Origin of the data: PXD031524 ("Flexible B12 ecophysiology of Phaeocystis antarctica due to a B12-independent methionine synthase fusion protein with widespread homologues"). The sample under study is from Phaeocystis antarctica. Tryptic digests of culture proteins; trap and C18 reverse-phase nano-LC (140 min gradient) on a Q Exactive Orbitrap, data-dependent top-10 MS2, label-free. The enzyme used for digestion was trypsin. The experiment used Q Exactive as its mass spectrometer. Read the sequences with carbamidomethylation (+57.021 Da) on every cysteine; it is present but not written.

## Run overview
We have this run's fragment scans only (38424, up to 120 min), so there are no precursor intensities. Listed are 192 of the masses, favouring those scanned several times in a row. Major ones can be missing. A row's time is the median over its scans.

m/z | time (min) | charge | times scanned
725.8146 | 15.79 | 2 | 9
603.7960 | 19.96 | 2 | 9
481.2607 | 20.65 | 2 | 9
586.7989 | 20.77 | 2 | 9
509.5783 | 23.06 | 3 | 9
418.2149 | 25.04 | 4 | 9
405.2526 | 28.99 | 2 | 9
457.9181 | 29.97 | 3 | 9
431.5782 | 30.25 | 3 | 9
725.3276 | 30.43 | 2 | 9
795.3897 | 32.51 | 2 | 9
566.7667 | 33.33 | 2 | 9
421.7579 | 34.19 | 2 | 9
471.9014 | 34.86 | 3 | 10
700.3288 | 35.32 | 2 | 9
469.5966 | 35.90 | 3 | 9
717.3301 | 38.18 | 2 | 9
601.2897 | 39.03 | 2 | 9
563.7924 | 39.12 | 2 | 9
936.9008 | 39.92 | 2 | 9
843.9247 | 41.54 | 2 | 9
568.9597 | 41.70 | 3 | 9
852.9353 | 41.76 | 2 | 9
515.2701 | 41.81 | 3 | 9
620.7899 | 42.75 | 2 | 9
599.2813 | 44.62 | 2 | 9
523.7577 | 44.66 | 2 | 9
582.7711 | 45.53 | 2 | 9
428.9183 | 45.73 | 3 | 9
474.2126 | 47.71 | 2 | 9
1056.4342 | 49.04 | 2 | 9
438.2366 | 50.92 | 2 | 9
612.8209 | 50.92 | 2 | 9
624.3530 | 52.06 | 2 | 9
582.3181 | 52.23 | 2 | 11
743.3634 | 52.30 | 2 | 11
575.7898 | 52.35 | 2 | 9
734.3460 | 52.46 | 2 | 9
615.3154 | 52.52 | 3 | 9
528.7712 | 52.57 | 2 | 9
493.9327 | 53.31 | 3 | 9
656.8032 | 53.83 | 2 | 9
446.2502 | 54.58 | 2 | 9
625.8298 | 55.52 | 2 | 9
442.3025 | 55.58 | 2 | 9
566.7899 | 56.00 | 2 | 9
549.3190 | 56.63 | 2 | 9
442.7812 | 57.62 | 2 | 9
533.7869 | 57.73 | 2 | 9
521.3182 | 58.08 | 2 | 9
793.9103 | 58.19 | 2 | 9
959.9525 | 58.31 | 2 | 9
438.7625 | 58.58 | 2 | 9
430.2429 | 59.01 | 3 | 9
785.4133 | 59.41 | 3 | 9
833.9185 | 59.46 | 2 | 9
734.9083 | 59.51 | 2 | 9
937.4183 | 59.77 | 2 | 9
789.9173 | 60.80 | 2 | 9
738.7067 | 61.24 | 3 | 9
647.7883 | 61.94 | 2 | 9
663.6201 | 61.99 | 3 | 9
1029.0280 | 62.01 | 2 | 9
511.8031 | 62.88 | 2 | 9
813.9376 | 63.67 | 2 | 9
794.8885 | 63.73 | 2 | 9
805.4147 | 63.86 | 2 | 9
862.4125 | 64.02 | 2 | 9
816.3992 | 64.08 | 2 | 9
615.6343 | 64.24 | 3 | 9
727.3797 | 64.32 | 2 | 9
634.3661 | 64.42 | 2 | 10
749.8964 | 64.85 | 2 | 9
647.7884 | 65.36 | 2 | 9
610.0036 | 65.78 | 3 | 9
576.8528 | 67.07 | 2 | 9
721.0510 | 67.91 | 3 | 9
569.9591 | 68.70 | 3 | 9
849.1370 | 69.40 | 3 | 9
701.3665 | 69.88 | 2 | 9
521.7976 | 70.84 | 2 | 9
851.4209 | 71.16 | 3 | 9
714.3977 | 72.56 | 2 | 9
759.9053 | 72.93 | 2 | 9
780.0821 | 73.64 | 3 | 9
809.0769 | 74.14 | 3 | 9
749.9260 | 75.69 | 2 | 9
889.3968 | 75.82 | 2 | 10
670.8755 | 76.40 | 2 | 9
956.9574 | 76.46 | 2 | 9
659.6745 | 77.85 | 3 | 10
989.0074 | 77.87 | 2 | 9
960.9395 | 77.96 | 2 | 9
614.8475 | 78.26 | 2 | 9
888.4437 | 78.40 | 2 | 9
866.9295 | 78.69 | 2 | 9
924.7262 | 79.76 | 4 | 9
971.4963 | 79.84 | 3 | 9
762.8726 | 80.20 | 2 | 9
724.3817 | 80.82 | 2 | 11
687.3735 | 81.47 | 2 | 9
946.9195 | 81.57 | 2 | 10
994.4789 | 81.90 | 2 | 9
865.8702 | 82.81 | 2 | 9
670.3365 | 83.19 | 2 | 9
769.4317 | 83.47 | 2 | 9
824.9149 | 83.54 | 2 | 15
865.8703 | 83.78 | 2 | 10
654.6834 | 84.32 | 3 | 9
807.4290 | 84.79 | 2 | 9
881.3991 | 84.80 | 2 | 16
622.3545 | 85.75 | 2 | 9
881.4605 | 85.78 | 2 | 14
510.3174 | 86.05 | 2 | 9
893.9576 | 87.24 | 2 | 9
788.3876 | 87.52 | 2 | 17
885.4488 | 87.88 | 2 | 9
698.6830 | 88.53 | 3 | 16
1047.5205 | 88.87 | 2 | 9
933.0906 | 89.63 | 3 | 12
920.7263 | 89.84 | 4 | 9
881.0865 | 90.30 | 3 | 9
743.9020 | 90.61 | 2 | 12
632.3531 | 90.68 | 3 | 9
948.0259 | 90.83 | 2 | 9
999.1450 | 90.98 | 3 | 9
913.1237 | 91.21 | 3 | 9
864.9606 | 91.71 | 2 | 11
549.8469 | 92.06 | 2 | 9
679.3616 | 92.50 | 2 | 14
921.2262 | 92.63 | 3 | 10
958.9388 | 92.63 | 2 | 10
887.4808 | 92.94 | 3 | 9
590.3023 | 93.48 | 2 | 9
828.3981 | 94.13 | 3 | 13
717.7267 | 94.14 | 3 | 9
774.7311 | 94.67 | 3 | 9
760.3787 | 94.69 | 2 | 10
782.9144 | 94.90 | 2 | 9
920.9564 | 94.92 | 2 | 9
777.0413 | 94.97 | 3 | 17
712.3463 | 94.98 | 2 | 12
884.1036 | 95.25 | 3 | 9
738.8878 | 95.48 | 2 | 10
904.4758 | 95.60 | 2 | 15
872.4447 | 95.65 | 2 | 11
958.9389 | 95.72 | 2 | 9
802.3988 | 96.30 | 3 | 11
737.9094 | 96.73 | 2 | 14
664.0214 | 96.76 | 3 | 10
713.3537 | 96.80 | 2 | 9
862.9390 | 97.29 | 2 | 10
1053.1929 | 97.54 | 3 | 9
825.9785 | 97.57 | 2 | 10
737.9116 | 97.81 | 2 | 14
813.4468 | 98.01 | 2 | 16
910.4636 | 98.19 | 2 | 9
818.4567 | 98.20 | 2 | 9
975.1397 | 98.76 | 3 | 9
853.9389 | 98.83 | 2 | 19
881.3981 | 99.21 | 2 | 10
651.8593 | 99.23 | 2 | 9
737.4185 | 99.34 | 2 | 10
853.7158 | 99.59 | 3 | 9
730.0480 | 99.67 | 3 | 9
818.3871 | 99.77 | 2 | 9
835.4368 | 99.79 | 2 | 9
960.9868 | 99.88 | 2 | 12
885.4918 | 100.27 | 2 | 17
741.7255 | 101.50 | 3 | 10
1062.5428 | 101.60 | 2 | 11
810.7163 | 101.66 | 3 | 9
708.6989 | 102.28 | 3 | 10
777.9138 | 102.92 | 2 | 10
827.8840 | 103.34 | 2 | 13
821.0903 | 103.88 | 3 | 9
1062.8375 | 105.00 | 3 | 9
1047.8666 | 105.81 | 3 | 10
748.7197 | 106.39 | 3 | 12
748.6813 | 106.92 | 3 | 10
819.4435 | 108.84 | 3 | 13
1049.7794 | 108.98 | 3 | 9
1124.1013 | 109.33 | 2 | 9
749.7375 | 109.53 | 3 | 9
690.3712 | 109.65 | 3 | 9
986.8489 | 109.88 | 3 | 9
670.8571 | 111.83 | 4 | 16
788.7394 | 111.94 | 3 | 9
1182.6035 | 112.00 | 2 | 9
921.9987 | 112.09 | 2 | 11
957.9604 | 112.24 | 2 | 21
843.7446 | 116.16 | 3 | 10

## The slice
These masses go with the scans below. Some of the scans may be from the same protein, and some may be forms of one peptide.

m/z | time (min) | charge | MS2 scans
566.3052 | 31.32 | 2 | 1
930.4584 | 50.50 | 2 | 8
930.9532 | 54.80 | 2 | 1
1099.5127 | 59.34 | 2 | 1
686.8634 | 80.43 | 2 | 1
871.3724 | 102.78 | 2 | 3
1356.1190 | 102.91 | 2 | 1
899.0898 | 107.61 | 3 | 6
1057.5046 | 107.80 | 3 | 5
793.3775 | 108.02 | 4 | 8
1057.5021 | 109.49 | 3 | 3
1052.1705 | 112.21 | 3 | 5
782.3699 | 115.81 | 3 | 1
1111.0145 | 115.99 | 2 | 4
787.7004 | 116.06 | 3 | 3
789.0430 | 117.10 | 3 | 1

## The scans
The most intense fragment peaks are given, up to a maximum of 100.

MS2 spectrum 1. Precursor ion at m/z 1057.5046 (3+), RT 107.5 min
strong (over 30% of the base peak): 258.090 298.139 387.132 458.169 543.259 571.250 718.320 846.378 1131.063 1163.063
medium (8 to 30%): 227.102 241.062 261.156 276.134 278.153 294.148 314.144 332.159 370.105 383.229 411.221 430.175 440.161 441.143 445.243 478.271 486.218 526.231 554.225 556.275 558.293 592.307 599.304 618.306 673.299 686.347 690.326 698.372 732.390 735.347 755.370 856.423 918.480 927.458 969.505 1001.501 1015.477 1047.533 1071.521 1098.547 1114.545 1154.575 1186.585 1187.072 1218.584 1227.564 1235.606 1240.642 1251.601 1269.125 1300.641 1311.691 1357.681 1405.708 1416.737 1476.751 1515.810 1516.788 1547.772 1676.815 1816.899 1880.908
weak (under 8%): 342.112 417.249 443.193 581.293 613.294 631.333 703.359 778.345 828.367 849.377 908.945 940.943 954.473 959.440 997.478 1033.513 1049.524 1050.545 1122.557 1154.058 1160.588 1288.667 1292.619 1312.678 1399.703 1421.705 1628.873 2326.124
Best hit: CPEALFQPSFLGM(ox)EAAGIHELTYNSIMK (99%)
Protein: Actin (PANT1444_LOCUS18605, A0A6T7U5C1)
Explained peaks: 227.10 (PE internal), 258.09 (b2), 261.16 (LF internal), 276.13 (FQ internal), 278.15 (y2), 298.14 (PEA internal), 332.16 (PSF internal), 387.13 (b3), 411.22 (PEAL internal), 430.18 (a4), 440.16 (b4-H2O), 445.24 (PSFL internal), 458.17 (b4), 478.27 (y4), 543.26 (a5), 558.29 (PEALF internal), 571.25 (b5), 592.31 (y5), 618.31 (y10 2+), 686.35 (PEALFQ internal), 690.33 (a6), 703.36 (y12 2+), 718.32 (b6), 755.37 (y6), 828.37 (b7-H2O), 846.38 (b7), 856.42 (y7), 908.95 (y17-CH4SO 2+), 940.94 (y17 2+), 969.51 (y8), 997.48 (y18 2+), 1098.55 (y9), 1114.55 (y20 2+), 1131.06 (y21-CH4SO 2+), 1154.06 (y21-H2O 2+), 1163.06 (y21 2+), 1218.58 (y10-NH3), 1235.61 (y10), 1300.64 (y23 2+), 1405.71 (y12), 1476.75 (y13), 1547.77 (y14), 1676.82 (y15)

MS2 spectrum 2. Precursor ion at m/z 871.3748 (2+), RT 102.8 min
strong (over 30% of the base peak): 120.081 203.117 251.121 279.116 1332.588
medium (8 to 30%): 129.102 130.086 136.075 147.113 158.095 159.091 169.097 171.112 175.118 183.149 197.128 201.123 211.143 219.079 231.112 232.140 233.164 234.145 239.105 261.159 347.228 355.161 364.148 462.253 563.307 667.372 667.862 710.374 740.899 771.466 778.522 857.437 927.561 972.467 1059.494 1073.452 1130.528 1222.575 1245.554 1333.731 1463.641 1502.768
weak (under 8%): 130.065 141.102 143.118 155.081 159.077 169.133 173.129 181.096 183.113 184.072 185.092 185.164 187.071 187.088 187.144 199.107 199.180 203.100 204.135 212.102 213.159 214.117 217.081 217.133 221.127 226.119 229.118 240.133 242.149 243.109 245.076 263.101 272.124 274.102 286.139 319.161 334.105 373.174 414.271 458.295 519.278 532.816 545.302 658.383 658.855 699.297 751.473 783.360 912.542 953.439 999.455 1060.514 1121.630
Best hit: FMMSDASDFFTDLSK (99%)
Protein: Uncharacterized protein (PANT1444_LOCUS8361, A0A7S0HLR3)
Explained peaks: 120.08 (imm. F), 129.10 (y1-H2O), 130.09 (y1-NH3), 147.11 (y1), 234.15 (y2), 251.12 (a2), 274.10 (SDA internal), 279.12 (b2), 334.11 (MSD internal), 347.23 (y3), 364.15 (FTD internal), 462.25 (y4), 545.30 (y5-H2O), 563.31 (y5), 710.37 (y6), 857.44 (y7), 972.47 (y8), 1059.49 (y9), 1130.53 (y10), 1245.55 (y11), 1332.59 (y12), 1463.64 (y13)

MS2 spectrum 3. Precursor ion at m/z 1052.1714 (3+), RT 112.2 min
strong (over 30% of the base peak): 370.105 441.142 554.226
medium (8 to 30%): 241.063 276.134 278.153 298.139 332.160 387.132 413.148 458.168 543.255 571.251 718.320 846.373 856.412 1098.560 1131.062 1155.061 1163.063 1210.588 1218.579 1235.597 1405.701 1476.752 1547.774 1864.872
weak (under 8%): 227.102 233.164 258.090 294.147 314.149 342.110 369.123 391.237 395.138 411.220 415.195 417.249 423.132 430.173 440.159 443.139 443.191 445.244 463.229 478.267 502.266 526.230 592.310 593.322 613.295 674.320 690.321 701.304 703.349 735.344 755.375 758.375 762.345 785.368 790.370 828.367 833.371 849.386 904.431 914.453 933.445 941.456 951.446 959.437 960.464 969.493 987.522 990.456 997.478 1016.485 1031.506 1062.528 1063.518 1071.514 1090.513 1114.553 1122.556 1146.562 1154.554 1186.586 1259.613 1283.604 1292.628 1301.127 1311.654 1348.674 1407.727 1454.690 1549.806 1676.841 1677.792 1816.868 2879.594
Against scan 1, the neutral mass is about 16.00 Da lighter. The peaks in common include scan 1's y8, y9, y10, y12, y12 2+, y13, y14 and y15. Shifted by that mass, divided by the ion's charge: scan 1's y21 2+ to 1155.06, y23 2+ to 1292.63.
Best hit: CPEALFQPSFLGMEAAGIHELTYNSIMK (99%)
Protein: Actin (PANT1444_LOCUS18605, A0A6T7U5C1)
Explained peaks: 258.09 (b2), 278.15 (y2), 298.14 (PEA internal), 314.15 (PSF-H2O internal), 332.16 (PSF internal), 369.12 (b3-H2O), 387.13 (b3), 391.24 (y3), 411.22 (PEAL internal), 430.17 (a4), 440.16 (b4-H2O), 445.24 (PSFL internal), 458.17 (b4), 478.27 (y4), 502.27 (PSFLG internal), 543.26 (a5), 571.25 (b5), 592.31 (y5), 690.32 (a6), 703.35 (y12 2+), 718.32 (b6), 755.38 (y6), 828.37 (b7-H2O), 846.37 (b7), 856.41 (y7), 904.43 (y16 2+), 969.49 (y8), 1098.56 (y9), 1146.56 (y21-NH3 2+), 1155.06 (y21 2+), 1210.59 (y22-NH3 2+), 1218.58 (y10-NH3), 1235.60 (y10), 1283.60 (y23-H2O 2+), 1292.63 (y23 2+), 1348.67 (y11), 1405.70 (y12), 1476.75 (y13), 1547.77 (y14), 1676.84 (y15), 1864.87 (y17)

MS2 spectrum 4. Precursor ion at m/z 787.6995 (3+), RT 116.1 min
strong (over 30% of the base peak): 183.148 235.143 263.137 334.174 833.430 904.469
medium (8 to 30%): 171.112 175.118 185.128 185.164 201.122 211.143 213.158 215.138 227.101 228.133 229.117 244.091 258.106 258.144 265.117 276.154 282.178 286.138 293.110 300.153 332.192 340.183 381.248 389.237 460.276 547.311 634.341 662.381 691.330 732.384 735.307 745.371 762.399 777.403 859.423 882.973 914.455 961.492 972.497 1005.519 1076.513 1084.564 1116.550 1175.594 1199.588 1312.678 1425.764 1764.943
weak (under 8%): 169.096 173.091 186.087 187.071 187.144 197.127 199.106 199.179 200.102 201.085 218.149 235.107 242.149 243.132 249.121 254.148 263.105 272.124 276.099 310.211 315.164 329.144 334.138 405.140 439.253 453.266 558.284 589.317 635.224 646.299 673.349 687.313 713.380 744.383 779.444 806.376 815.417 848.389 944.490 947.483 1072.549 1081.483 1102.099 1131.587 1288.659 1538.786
Best hit: YVALDFDQEM(ox)QTAAQSSALEK (99%)
Protein: Actin (PANT1444_LOCUS18605, A0A6T7U5C1)
Explained peaks: 235.14 (a2), 258.14 (y2-H2O), 263.14 (b2), 276.15 (y2), 300.15 (ALD internal), 334.17 (b3), 389.24 (y3), 405.14 (QEM(ox) internal), 460.28 (y4), 547.31 (y5), 558.28 (y11-H2O 2+), 634.34 (y6), 744.38 (y7-H2O), 745.37 (y7-NH3), 762.40 (y7), 806.38 (b7-H2O), 815.42 (y8-H2O), 833.43 (y8), 904.47 (y9), 1005.52 (y10), 1081.48 (b9), 1116.55 (y11-NH3)

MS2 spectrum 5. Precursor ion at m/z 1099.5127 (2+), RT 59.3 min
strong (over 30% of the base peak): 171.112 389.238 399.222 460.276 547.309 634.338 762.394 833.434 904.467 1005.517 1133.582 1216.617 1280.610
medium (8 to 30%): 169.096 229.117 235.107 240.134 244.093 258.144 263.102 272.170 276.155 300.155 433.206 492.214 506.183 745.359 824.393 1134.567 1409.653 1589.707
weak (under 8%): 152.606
Against scan 4, this peptide measures about 163.07 Da lighter. The peaks in common include that scan's y3, y4, y5, y6, y7, y8, y9 and y10. Shifted by that mass: that scan's b3 to 171.11 (b2 here).
Best hit: VALDFDQEM(ox)QTAAQSSALEK (99%)
Protein: Actin (PANT1444_LOCUS18605, A0A6T7U5C1)
Explained peaks: 171.11 (b2), 229.12 (LD internal), 235.11 (DF-CO internal), 244.09 (DQ internal), 258.14 (y2-H2O), 263.10 (DF internal), 276.16 (y2), 300.16 (ALD internal), 389.24 (y3), 399.22 (b4), 460.28 (y4), 506.18 (DFDQ internal), 547.31 (y5), 634.34 (y6), 762.39 (y7), 833.43 (y8), 904.47 (y9), 1005.52 (y10), 1133.58 (y11), 1216.62 (y12-CH4SO), 1280.61 (y12), 1409.65 (y13)

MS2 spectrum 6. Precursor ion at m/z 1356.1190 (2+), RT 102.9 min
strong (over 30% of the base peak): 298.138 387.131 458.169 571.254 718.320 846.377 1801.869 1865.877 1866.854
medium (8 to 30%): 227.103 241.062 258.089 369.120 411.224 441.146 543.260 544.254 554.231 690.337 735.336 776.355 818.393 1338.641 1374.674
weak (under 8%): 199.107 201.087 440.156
Relative to scan 1, this peptide measures about 459.27 Da lighter. Shared peaks include scan 1's b2, b3, b4, b5, b6 and b7. Shifted by that mass: scan 1's y10 to 776.36 (y6 here).
Best hit: CPEALFQPSFLGM(ox)EAAGIHELTYN (85%)
Protein: Actin (PANT1444_LOCUS18605, A0A6T7U5C1)
Explained peaks: 199.11 (PE-CO internal), 201.09 (EA internal), 227.10 (PE internal), 258.09 (b2), 298.14 (PEA internal), 369.12 (b3-H2O), 387.13 (b3), 411.22 (PEAL internal), 440.16 (b4-H2O), 458.17 (b4), 543.26 (a5), 571.25 (b5), 718.32 (b6), 776.36 (y6), 846.38 (b7), 1801.87 (y17-CH4SO), 1865.88 (y17)

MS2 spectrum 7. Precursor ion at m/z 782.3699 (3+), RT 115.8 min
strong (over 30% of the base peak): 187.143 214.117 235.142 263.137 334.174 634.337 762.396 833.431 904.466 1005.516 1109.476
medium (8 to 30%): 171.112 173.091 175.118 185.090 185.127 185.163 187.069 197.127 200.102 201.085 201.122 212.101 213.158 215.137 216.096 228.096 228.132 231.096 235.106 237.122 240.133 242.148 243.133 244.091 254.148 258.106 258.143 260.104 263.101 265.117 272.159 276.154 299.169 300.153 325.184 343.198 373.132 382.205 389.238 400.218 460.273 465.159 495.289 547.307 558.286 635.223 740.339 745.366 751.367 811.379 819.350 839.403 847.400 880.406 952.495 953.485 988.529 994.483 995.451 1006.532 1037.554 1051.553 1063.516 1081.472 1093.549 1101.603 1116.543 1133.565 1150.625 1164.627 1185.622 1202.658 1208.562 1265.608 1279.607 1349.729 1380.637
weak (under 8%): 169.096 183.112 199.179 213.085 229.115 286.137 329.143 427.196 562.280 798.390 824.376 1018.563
Against scan 4, this peptide measures about 15.99 Da lighter. Shared peaks include scan 4's y3, y4, y5, y6, y7, y8, y9 and y10.
Best hit: YVALDFDQEMQTAAQSSALEK (99%)
Protein: Actin (PANT1444_LOCUS18605, A0A6T7U5C1)
Explained peaks: 235.14 (a2), 254.15 (SAL-H2O internal), 258.14 (y2-H2O), 263.14 (b2), 272.16 (SAL internal), 276.15 (y2), 300.15 (ALD internal), 334.17 (b3), 373.13 (DQE internal), 389.24 (y3), 460.27 (y4), 547.31 (y5), 558.29 (y11-H2O 2+), 562.28 (b5), 634.34 (y6), 745.37 (y7-NH3), 762.40 (y7), 824.38 (b7), 833.43 (y8), 904.47 (y9), 1005.52 (y10), 1081.47 (b9), 1116.54 (y11-NH3), 1133.57 (y11)

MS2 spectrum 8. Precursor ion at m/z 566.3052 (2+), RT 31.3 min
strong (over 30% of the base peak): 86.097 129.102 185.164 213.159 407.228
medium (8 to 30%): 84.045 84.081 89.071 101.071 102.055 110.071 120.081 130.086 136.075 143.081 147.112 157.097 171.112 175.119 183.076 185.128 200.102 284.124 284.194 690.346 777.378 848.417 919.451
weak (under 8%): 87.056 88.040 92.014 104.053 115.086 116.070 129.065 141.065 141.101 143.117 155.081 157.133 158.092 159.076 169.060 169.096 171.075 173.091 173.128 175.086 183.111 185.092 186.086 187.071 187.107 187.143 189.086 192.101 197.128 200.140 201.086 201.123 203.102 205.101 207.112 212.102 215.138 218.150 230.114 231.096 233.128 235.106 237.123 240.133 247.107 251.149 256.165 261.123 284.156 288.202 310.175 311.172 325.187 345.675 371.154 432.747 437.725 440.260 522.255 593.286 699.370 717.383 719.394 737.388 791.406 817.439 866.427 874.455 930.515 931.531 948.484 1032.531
Best hit: VLAASPADPYK (99%)
Protein: Uncharacterized protein (PANT1444_LOCUS8361, A0A7S0HLR3)
Explained peaks: 84.08 (imm. K-NH3), 86.10 (imm. L/I), 88.04 (imm. D), 115.09 (AA-CO internal), 129.10 (y1-H2O), 130.09 (y1-NH3), 136.08 (imm. Y), 141.07 (AS-H2O internal), 141.10 (PA-CO internal), 143.08 (AA internal), 147.11 (y1), 157.10 (SP-CO internal), 157.13 (LA-CO internal), 159.08 (AS internal), 169.10 (PA internal), 185.09 (SP internal), 185.13 (LA internal), 185.16 (a2), 187.07 (AD internal), 212.10 (AAS-H2O internal), 213.16 (b2), 230.11 (AAS internal), 233.13 (PY-CO internal), 256.17 (LAA internal), 261.12 (PY internal), 284.12 (PAD internal), 284.19 (b3), 310.18 (y2), 345.68 (y6 2+), 371.15 (SPAD internal), 407.23 (y3), 522.26 (y4), 593.29 (y5), 690.35 (y6), 777.38 (y7), 848.42 (y8), 919.45 (y9), 1032.53 (y10)

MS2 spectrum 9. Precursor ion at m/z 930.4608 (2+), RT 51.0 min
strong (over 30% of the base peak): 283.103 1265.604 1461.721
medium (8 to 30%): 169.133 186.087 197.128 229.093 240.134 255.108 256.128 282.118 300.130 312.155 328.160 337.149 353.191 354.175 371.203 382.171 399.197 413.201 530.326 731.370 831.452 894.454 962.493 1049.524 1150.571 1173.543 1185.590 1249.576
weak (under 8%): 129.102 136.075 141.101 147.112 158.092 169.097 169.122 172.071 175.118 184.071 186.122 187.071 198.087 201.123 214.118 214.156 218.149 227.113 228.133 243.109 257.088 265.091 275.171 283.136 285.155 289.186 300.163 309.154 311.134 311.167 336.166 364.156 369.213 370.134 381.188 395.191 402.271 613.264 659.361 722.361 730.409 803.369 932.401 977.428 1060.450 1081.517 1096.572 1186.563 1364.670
Best hit: ANGGVPVDTSMTAEQLAAK (98%)
Protein: Uncharacterized protein (PANT1444_LOCUS8361, A0A7S0HLR3)
Explained peaks: 129.10 (y1-H2O), 147.11 (y1), 158.09 (a2), 169.13 (VP-CO internal), 172.07 (NG internal), 186.09 (b2), 197.13 (VP internal), 201.12 (y2-NH3), 214.12 (GGV internal), 218.15 (y2), 229.09 (NGG internal), 243.11 (b3), 282.12 (b4-H2O), 283.10 (b4-NH3), 289.19 (y3), 300.13 (b4), 312.16 (PVD internal), 328.16 (NGGV internal), 371.20 (a5), 381.19 (b5-H2O), 382.17 (b5-NH3), 399.20 (b5), 402.27 (y4), 413.20 (PVDT internal), 530.33 (y5), 659.36 (y6), 722.36 (y14-H2O 2+), 730.41 (y7), 731.37 (y14 2+), 831.45 (y8), 962.49 (y9), 1049.52 (y10), 1150.57 (y11), 1265.60 (y12), 1364.67 (y13), 1461.72 (y14)

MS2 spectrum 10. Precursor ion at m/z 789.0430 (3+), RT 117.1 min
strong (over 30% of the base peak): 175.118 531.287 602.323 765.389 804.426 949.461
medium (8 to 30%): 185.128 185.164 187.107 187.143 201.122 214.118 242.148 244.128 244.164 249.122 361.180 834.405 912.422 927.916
Best hit: KDLYANVVM(ox)SGGTTM(ox)YAGIADR (90%)
Protein: Actin (PANT1444_LOCUS18605, A0A6T7U5C1)
Explained peaks: 175.12 (y1), 185.13 (IA internal), 214.12 (NV internal), 242.15 (AGI internal), 244.13 (b2), 361.18 (y3), 531.29 (y5), 602.32 (y6), 765.39 (y7), 804.43 (b7), 912.42 (y8)

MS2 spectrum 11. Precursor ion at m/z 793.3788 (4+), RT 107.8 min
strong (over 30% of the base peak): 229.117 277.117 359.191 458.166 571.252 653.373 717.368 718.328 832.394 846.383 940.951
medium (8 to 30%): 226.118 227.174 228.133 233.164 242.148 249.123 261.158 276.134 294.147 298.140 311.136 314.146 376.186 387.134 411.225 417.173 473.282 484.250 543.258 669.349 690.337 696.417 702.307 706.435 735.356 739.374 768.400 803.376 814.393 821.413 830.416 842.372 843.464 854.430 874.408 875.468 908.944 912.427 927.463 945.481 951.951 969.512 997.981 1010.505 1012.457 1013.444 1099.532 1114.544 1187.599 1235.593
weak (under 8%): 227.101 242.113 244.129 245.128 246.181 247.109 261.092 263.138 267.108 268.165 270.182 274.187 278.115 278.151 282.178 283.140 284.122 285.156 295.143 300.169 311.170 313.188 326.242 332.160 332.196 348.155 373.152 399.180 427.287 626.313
Best hit: CPEALFQPSFLGM(ox)EAAGIHELTYNSIMK (50%); else CPEALFQPSFLGMEAAGIHELTYNSIM(ox)K (40%)
The fragments leave the site open.
Protein: Actin (PANT1444_LOCUS18605, A0A6T7U5C1)
Explained peaks under the best match: 242.15 (AGI internal), 278.15 (y2), 298.14 (PEA internal), 313.19 (AAGI internal), 332.16 (PSF internal), 332.20 (ALF internal), 387.13 (b3), 411.23 (PEAL internal), 458.17 (b4), 543.26 (a5), 571.25 (b5), 718.33 (b6), 830.42 (y15-NH3 2+), 846.38 (b7), 908.94 (y17-CH4SO 2+), 912.43 (y16 2+), 940.95 (y17 2+), 969.51 (y8), 1012.46 (b9-H2O), 1013.44 (b9-NH3), 1114.54 (y20 2+), 1235.59 (y10)

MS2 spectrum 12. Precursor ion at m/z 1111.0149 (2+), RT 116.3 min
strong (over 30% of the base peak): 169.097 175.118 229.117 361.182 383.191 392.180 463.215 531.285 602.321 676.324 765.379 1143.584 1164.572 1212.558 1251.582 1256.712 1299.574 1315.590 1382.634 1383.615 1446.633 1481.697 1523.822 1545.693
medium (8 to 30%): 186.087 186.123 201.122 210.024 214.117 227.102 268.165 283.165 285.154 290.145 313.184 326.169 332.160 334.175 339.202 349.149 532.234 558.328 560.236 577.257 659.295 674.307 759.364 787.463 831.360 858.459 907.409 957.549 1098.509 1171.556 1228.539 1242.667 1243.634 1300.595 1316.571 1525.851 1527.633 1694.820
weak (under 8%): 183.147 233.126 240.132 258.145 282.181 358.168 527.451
Against scan 10, the neutral mass is about 144.09 Da lighter. Recurring here: scan 10's y1, y3, y5, y6 and y7.
Best hit: DLYANVVM(ox)SGGTTMYAGIADR (65%); else DLYANVVMSGGTTM(ox)YAGIADR (35%)
The fragments leave the site open.
Protein: Actin (PANT1444_LOCUS18605, A0A6T7U5C1)
Explained peaks under the best match: 175.12 (y1), 186.09 (AN internal), 186.12 (NV-CO internal), 201.12 (a2), 214.12 (NV internal), 229.12 (b2), 285.15 (ANV internal), 290.15 (y2), 313.18 (NVV internal), 349.15 (YAN internal), 361.18 (y3), 392.18 (b3), 463.22 (b4), 531.29 (y5), 560.24 (b5-NH3), 577.26 (b5), 602.32 (y6), 659.30 (b6-NH3), 676.32 (b6), 765.38 (y7), 1098.51 (y10), 1212.56 (y12), 1299.57 (y13), 1382.63 (y14-CH4SO), 1446.63 (y14), 1481.70 (y15-CH4SO), 1545.69 (y15)
Probably mixed in: GIYPAVDPLDSTSTM(ox)LQPAIVGEVHYAIAQR [z=3] - 334.18 (b3), 558.33 (y5), 1143.58 (y10), 1523.82 (y14)

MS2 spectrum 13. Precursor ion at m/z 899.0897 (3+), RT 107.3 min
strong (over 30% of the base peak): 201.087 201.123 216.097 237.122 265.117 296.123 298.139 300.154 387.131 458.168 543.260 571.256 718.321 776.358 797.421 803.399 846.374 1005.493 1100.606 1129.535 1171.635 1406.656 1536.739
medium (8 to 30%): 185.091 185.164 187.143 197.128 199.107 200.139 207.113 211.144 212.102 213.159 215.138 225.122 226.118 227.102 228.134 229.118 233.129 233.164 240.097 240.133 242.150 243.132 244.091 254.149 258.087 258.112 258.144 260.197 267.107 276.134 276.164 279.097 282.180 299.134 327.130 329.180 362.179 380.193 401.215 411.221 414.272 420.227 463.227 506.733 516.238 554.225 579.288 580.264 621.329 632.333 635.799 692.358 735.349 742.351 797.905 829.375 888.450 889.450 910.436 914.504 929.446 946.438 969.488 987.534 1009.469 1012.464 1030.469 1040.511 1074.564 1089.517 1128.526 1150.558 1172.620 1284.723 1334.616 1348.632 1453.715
Relative to scan 6, this peptide measures about 15.98 Da lighter. The peaks in common include scan 6's b2, b3, b4, b5, b6, b7 and y6.
Best hit: CPEALFQPSFLGMEAAGIHELTYN (90%)
Protein: Actin (PANT1444_LOCUS18605, A0A6T7U5C1)
Explained peaks: 242.15 (AGI internal), 258.09 (b2), 279.10 (y2-NH3), 296.12 (y2), 298.14 (PEA internal), 362.18 (IHE-H2O internal), 380.19 (IHE internal), 387.13 (b3), 411.22 (PEAL internal), 458.17 (b4), 543.26 (a5), 571.26 (b5), 718.32 (b6), 776.36 (y6), 846.37 (b7), 889.45 (y7), 929.45 (y8-NH3), 1012.46 (b9-H2O), 1030.47 (b9), 1348.63 (y12)

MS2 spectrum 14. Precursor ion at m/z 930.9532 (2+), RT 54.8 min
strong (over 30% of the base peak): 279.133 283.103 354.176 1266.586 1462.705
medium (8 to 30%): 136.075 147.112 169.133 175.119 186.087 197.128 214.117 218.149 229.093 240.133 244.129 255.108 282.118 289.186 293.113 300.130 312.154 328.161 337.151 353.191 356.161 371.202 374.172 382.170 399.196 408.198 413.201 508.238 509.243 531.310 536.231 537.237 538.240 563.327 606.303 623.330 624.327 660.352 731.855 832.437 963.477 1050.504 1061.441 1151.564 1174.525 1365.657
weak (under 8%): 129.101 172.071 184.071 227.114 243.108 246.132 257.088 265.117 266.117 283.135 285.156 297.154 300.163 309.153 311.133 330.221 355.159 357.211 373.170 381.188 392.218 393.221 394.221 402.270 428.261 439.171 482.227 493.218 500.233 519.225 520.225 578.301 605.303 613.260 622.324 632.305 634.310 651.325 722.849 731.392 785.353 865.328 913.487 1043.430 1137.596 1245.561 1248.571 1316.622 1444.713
Against scan 9, this peptide measures about 0.98 Da heavier. Shared peaks include scan 9's b2, b3, b4, b5, y1, y2, y3 and y4. Moved by the same mass: scan 9's y5 to 531.31, y6 to 660.35, y7 to 731.39, y8 to 832.44, y9 to 963.48.
Best hit: ANGGVPVDTSMTAEQ(deam)LAAK (98%)
Protein: Uncharacterized protein (PANT1444_LOCUS8361, A0A7S0HLR3)
Explained peaks: 129.10 (y1-H2O), 147.11 (y1), 186.09 (b2), 214.12 (GGV internal), 218.15 (y2), 229.09 (NGG internal), 243.11 (b3), 282.12 (b4-H2O), 283.10 (b4-NH3), 289.19 (y3), 300.13 (b4), 312.15 (PVD internal), 328.16 (NGGV internal), 371.20 (a5), 381.19 (b5-H2O), 382.17 (b5-NH3), 399.20 (b5), 402.27 (y4), 413.20 (PVDT internal), 500.23 (PVDTS internal), 531.31 (y5), 660.35 (y6), 722.85 (y14-H2O 2+), 731.39 (y7), 731.86 (y14 2+), 832.44 (y8), 963.48 (y9), 1050.50 (y10), 1151.56 (y11), 1248.57 (y12-H2O), 1266.59 (y12), 1365.66 (y13), 1462.71 (y14)

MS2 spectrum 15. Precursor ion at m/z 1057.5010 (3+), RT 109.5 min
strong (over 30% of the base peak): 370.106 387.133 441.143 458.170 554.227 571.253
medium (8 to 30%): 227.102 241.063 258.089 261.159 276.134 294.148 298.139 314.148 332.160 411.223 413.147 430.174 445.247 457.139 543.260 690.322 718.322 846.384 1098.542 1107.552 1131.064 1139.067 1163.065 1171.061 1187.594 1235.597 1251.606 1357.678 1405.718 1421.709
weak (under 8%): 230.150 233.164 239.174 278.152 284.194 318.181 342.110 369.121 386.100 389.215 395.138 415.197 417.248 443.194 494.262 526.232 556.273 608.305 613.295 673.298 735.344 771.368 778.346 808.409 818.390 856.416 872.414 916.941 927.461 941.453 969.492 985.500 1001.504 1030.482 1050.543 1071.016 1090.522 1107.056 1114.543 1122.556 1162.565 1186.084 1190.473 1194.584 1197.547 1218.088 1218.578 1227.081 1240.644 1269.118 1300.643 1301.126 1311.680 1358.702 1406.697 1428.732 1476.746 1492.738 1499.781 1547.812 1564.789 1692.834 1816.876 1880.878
The same precursor as scan 1, but 2 min later. A modification may sit on another residue here, which would move the fragments between the two sites. Shared peaks include scan 1's b2, b3, b4, b5, b6, b7, y21 2+ and y23 2+.
Best hit: CPEALFQPSFLGMEAAGIHELTYNSIM(ox)K (99%)
Protein: Actin (PANT1444_LOCUS18605, A0A6T7U5C1)
Explained peaks: 230.15 (y2-CH4SO), 258.09 (b2), 294.15 (y2), 298.14 (PEA internal), 314.15 (PSF-H2O internal), 318.18 (FLG internal), 332.16 (PSF internal), 369.12 (b3-H2O), 387.13 (b3), 389.22 (LFQ internal), 411.22 (PEAL internal), 430.17 (a4), 445.25 (PSFL internal), 458.17 (b4), 494.26 (y4), 543.26 (a5), 571.25 (b5), 608.31 (y5), 690.32 (a6), 718.32 (b6), 771.37 (y6), 818.39 (a7), 846.38 (b7), 872.41 (y7), 985.50 (y8), 1050.54 (y9-CH4SO), 1071.02 (y19 2+), 1114.54 (y9), 1131.06 (y21-CH4SO 2+), 1163.07 (y21 2+), 1218.09 (y22-H2O 2+), 1218.58 (y22-NH3 2+), 1227.08 (y22 2+), 1251.61 (y10), 1300.64 (y23 2+), 1421.71 (y12), 1492.74 (y13), 1499.78 (y14-CH4SO), 1692.83 (y15), 1816.88 (y17-CH4SO), 1880.88 (y17)

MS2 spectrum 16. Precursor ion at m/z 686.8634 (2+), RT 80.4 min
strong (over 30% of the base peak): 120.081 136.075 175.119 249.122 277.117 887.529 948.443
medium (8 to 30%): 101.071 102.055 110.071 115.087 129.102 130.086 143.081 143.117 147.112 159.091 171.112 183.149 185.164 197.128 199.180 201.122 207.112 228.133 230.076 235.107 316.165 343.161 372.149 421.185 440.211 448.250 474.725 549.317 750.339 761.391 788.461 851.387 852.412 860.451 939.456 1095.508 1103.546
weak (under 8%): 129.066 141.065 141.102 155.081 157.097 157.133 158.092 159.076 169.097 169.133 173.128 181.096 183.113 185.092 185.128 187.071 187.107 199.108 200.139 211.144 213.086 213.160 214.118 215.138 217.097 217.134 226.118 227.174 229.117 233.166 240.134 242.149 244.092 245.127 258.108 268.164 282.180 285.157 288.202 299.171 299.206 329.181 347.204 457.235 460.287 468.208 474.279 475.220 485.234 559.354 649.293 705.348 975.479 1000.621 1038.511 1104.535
Best hit: GLVGADVPDFLNR (98%)
Protein: Uncharacterized protein (PANT1444_LOCUS9708, A0A7S0EKS1)
Explained peaks: 120.08 (imm. F), 143.12 (a2), 158.09 (y1-NH3), 171.11 (b2), 175.12 (y1), 228.13 (VGA internal), 244.09 (GAD internal), 343.16 (VGAD internal), 549.32 (y4), 761.39 (y6), 860.45 (y7), 975.48 (y8), 1103.55 (y10)
Probably mixed in: AADNIVTQVLTAR [z=2] - 143.08 (b2), 258.11 (b3), 347.20 (y3), 372.15 (b4), 460.29 (y4), 485.23 (b5), 559.35 (y5), 788.46 (y7), 887.53 (y8)

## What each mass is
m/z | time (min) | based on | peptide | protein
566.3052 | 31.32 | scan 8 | VLAASPADPYK | Uncharacterized protein (A0A7S0HLR3)
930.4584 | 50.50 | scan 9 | ANGGVPVDTSMTAEQLAAK | Uncharacterized protein (A0A7S0HLR3)
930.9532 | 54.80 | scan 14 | ANGGVPVDTSMTAEQ(deam)LAAK | Uncharacterized protein (A0A7S0HLR3)
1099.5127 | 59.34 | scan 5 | VALDFDQEM(ox)QTAAQSSALEK | Actin (A0A6T7U5C1)
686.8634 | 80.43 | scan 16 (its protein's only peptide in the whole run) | GLVGADVPDFLNR | Uncharacterized protein (A0A7S0EKS1) (rests on one peptide)
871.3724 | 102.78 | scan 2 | FMMSDASDFFTDLSK | Uncharacterized protein (A0A7S0HLR3)
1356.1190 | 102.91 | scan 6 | CPEALFQPSFLGM(ox)EAAGIHELTYN | Actin (A0A6T7U5C1)
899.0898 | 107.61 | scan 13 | CPEALFQPSFLGMEAAGIHELTYN | Actin (A0A6T7U5C1)
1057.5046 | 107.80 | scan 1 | CPEALFQPSFLGM(ox)EAAGIHELTYNSIMK | Actin (A0A6T7U5C1)
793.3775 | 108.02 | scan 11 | CPEALFQPSFLGM(ox)EAAGIHELTYNSIMK (site uncertain) | Actin (A0A6T7U5C1)
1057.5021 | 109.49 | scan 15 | CPEALFQPSFLGMEAAGIHELTYNSIM(ox)K | Actin (A0A6T7U5C1)
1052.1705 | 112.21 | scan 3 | CPEALFQPSFLGMEAAGIHELTYNSIMK | Actin (A0A6T7U5C1)
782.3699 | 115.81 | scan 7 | YVALDFDQEMQTAAQSSALEK | Actin (A0A6T7U5C1)
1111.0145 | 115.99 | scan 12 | DLYANVVM(ox)SGGTTMYAGIADR (site uncertain) | Actin (A0A6T7U5C1)
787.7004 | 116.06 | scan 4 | YVALDFDQEM(ox)QTAAQSSALEK | Actin (A0A6T7U5C1)
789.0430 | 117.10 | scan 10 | KDLYANVVM(ox)SGGTTM(ox)YAGIADR | Actin (A0A6T7U5C1)

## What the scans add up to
- Scans 1, 3, 4, 5, 6, 7, 10, 11, 12, 13 and 15: 6 peptides of Actin (PANT1444_LOCUS18605, A0A6T7U5C1). These scans cover residues 219-239, 258-285 and 292-313 of its 333 residues.
- Scans 2, 8, 9 and 14: 3 peptides of Uncharacterized protein (PANT1444_LOCUS8361, A0A7S0HLR3). These scans cover residues 35-45, 106-120 and 124-142 of its 196 residues.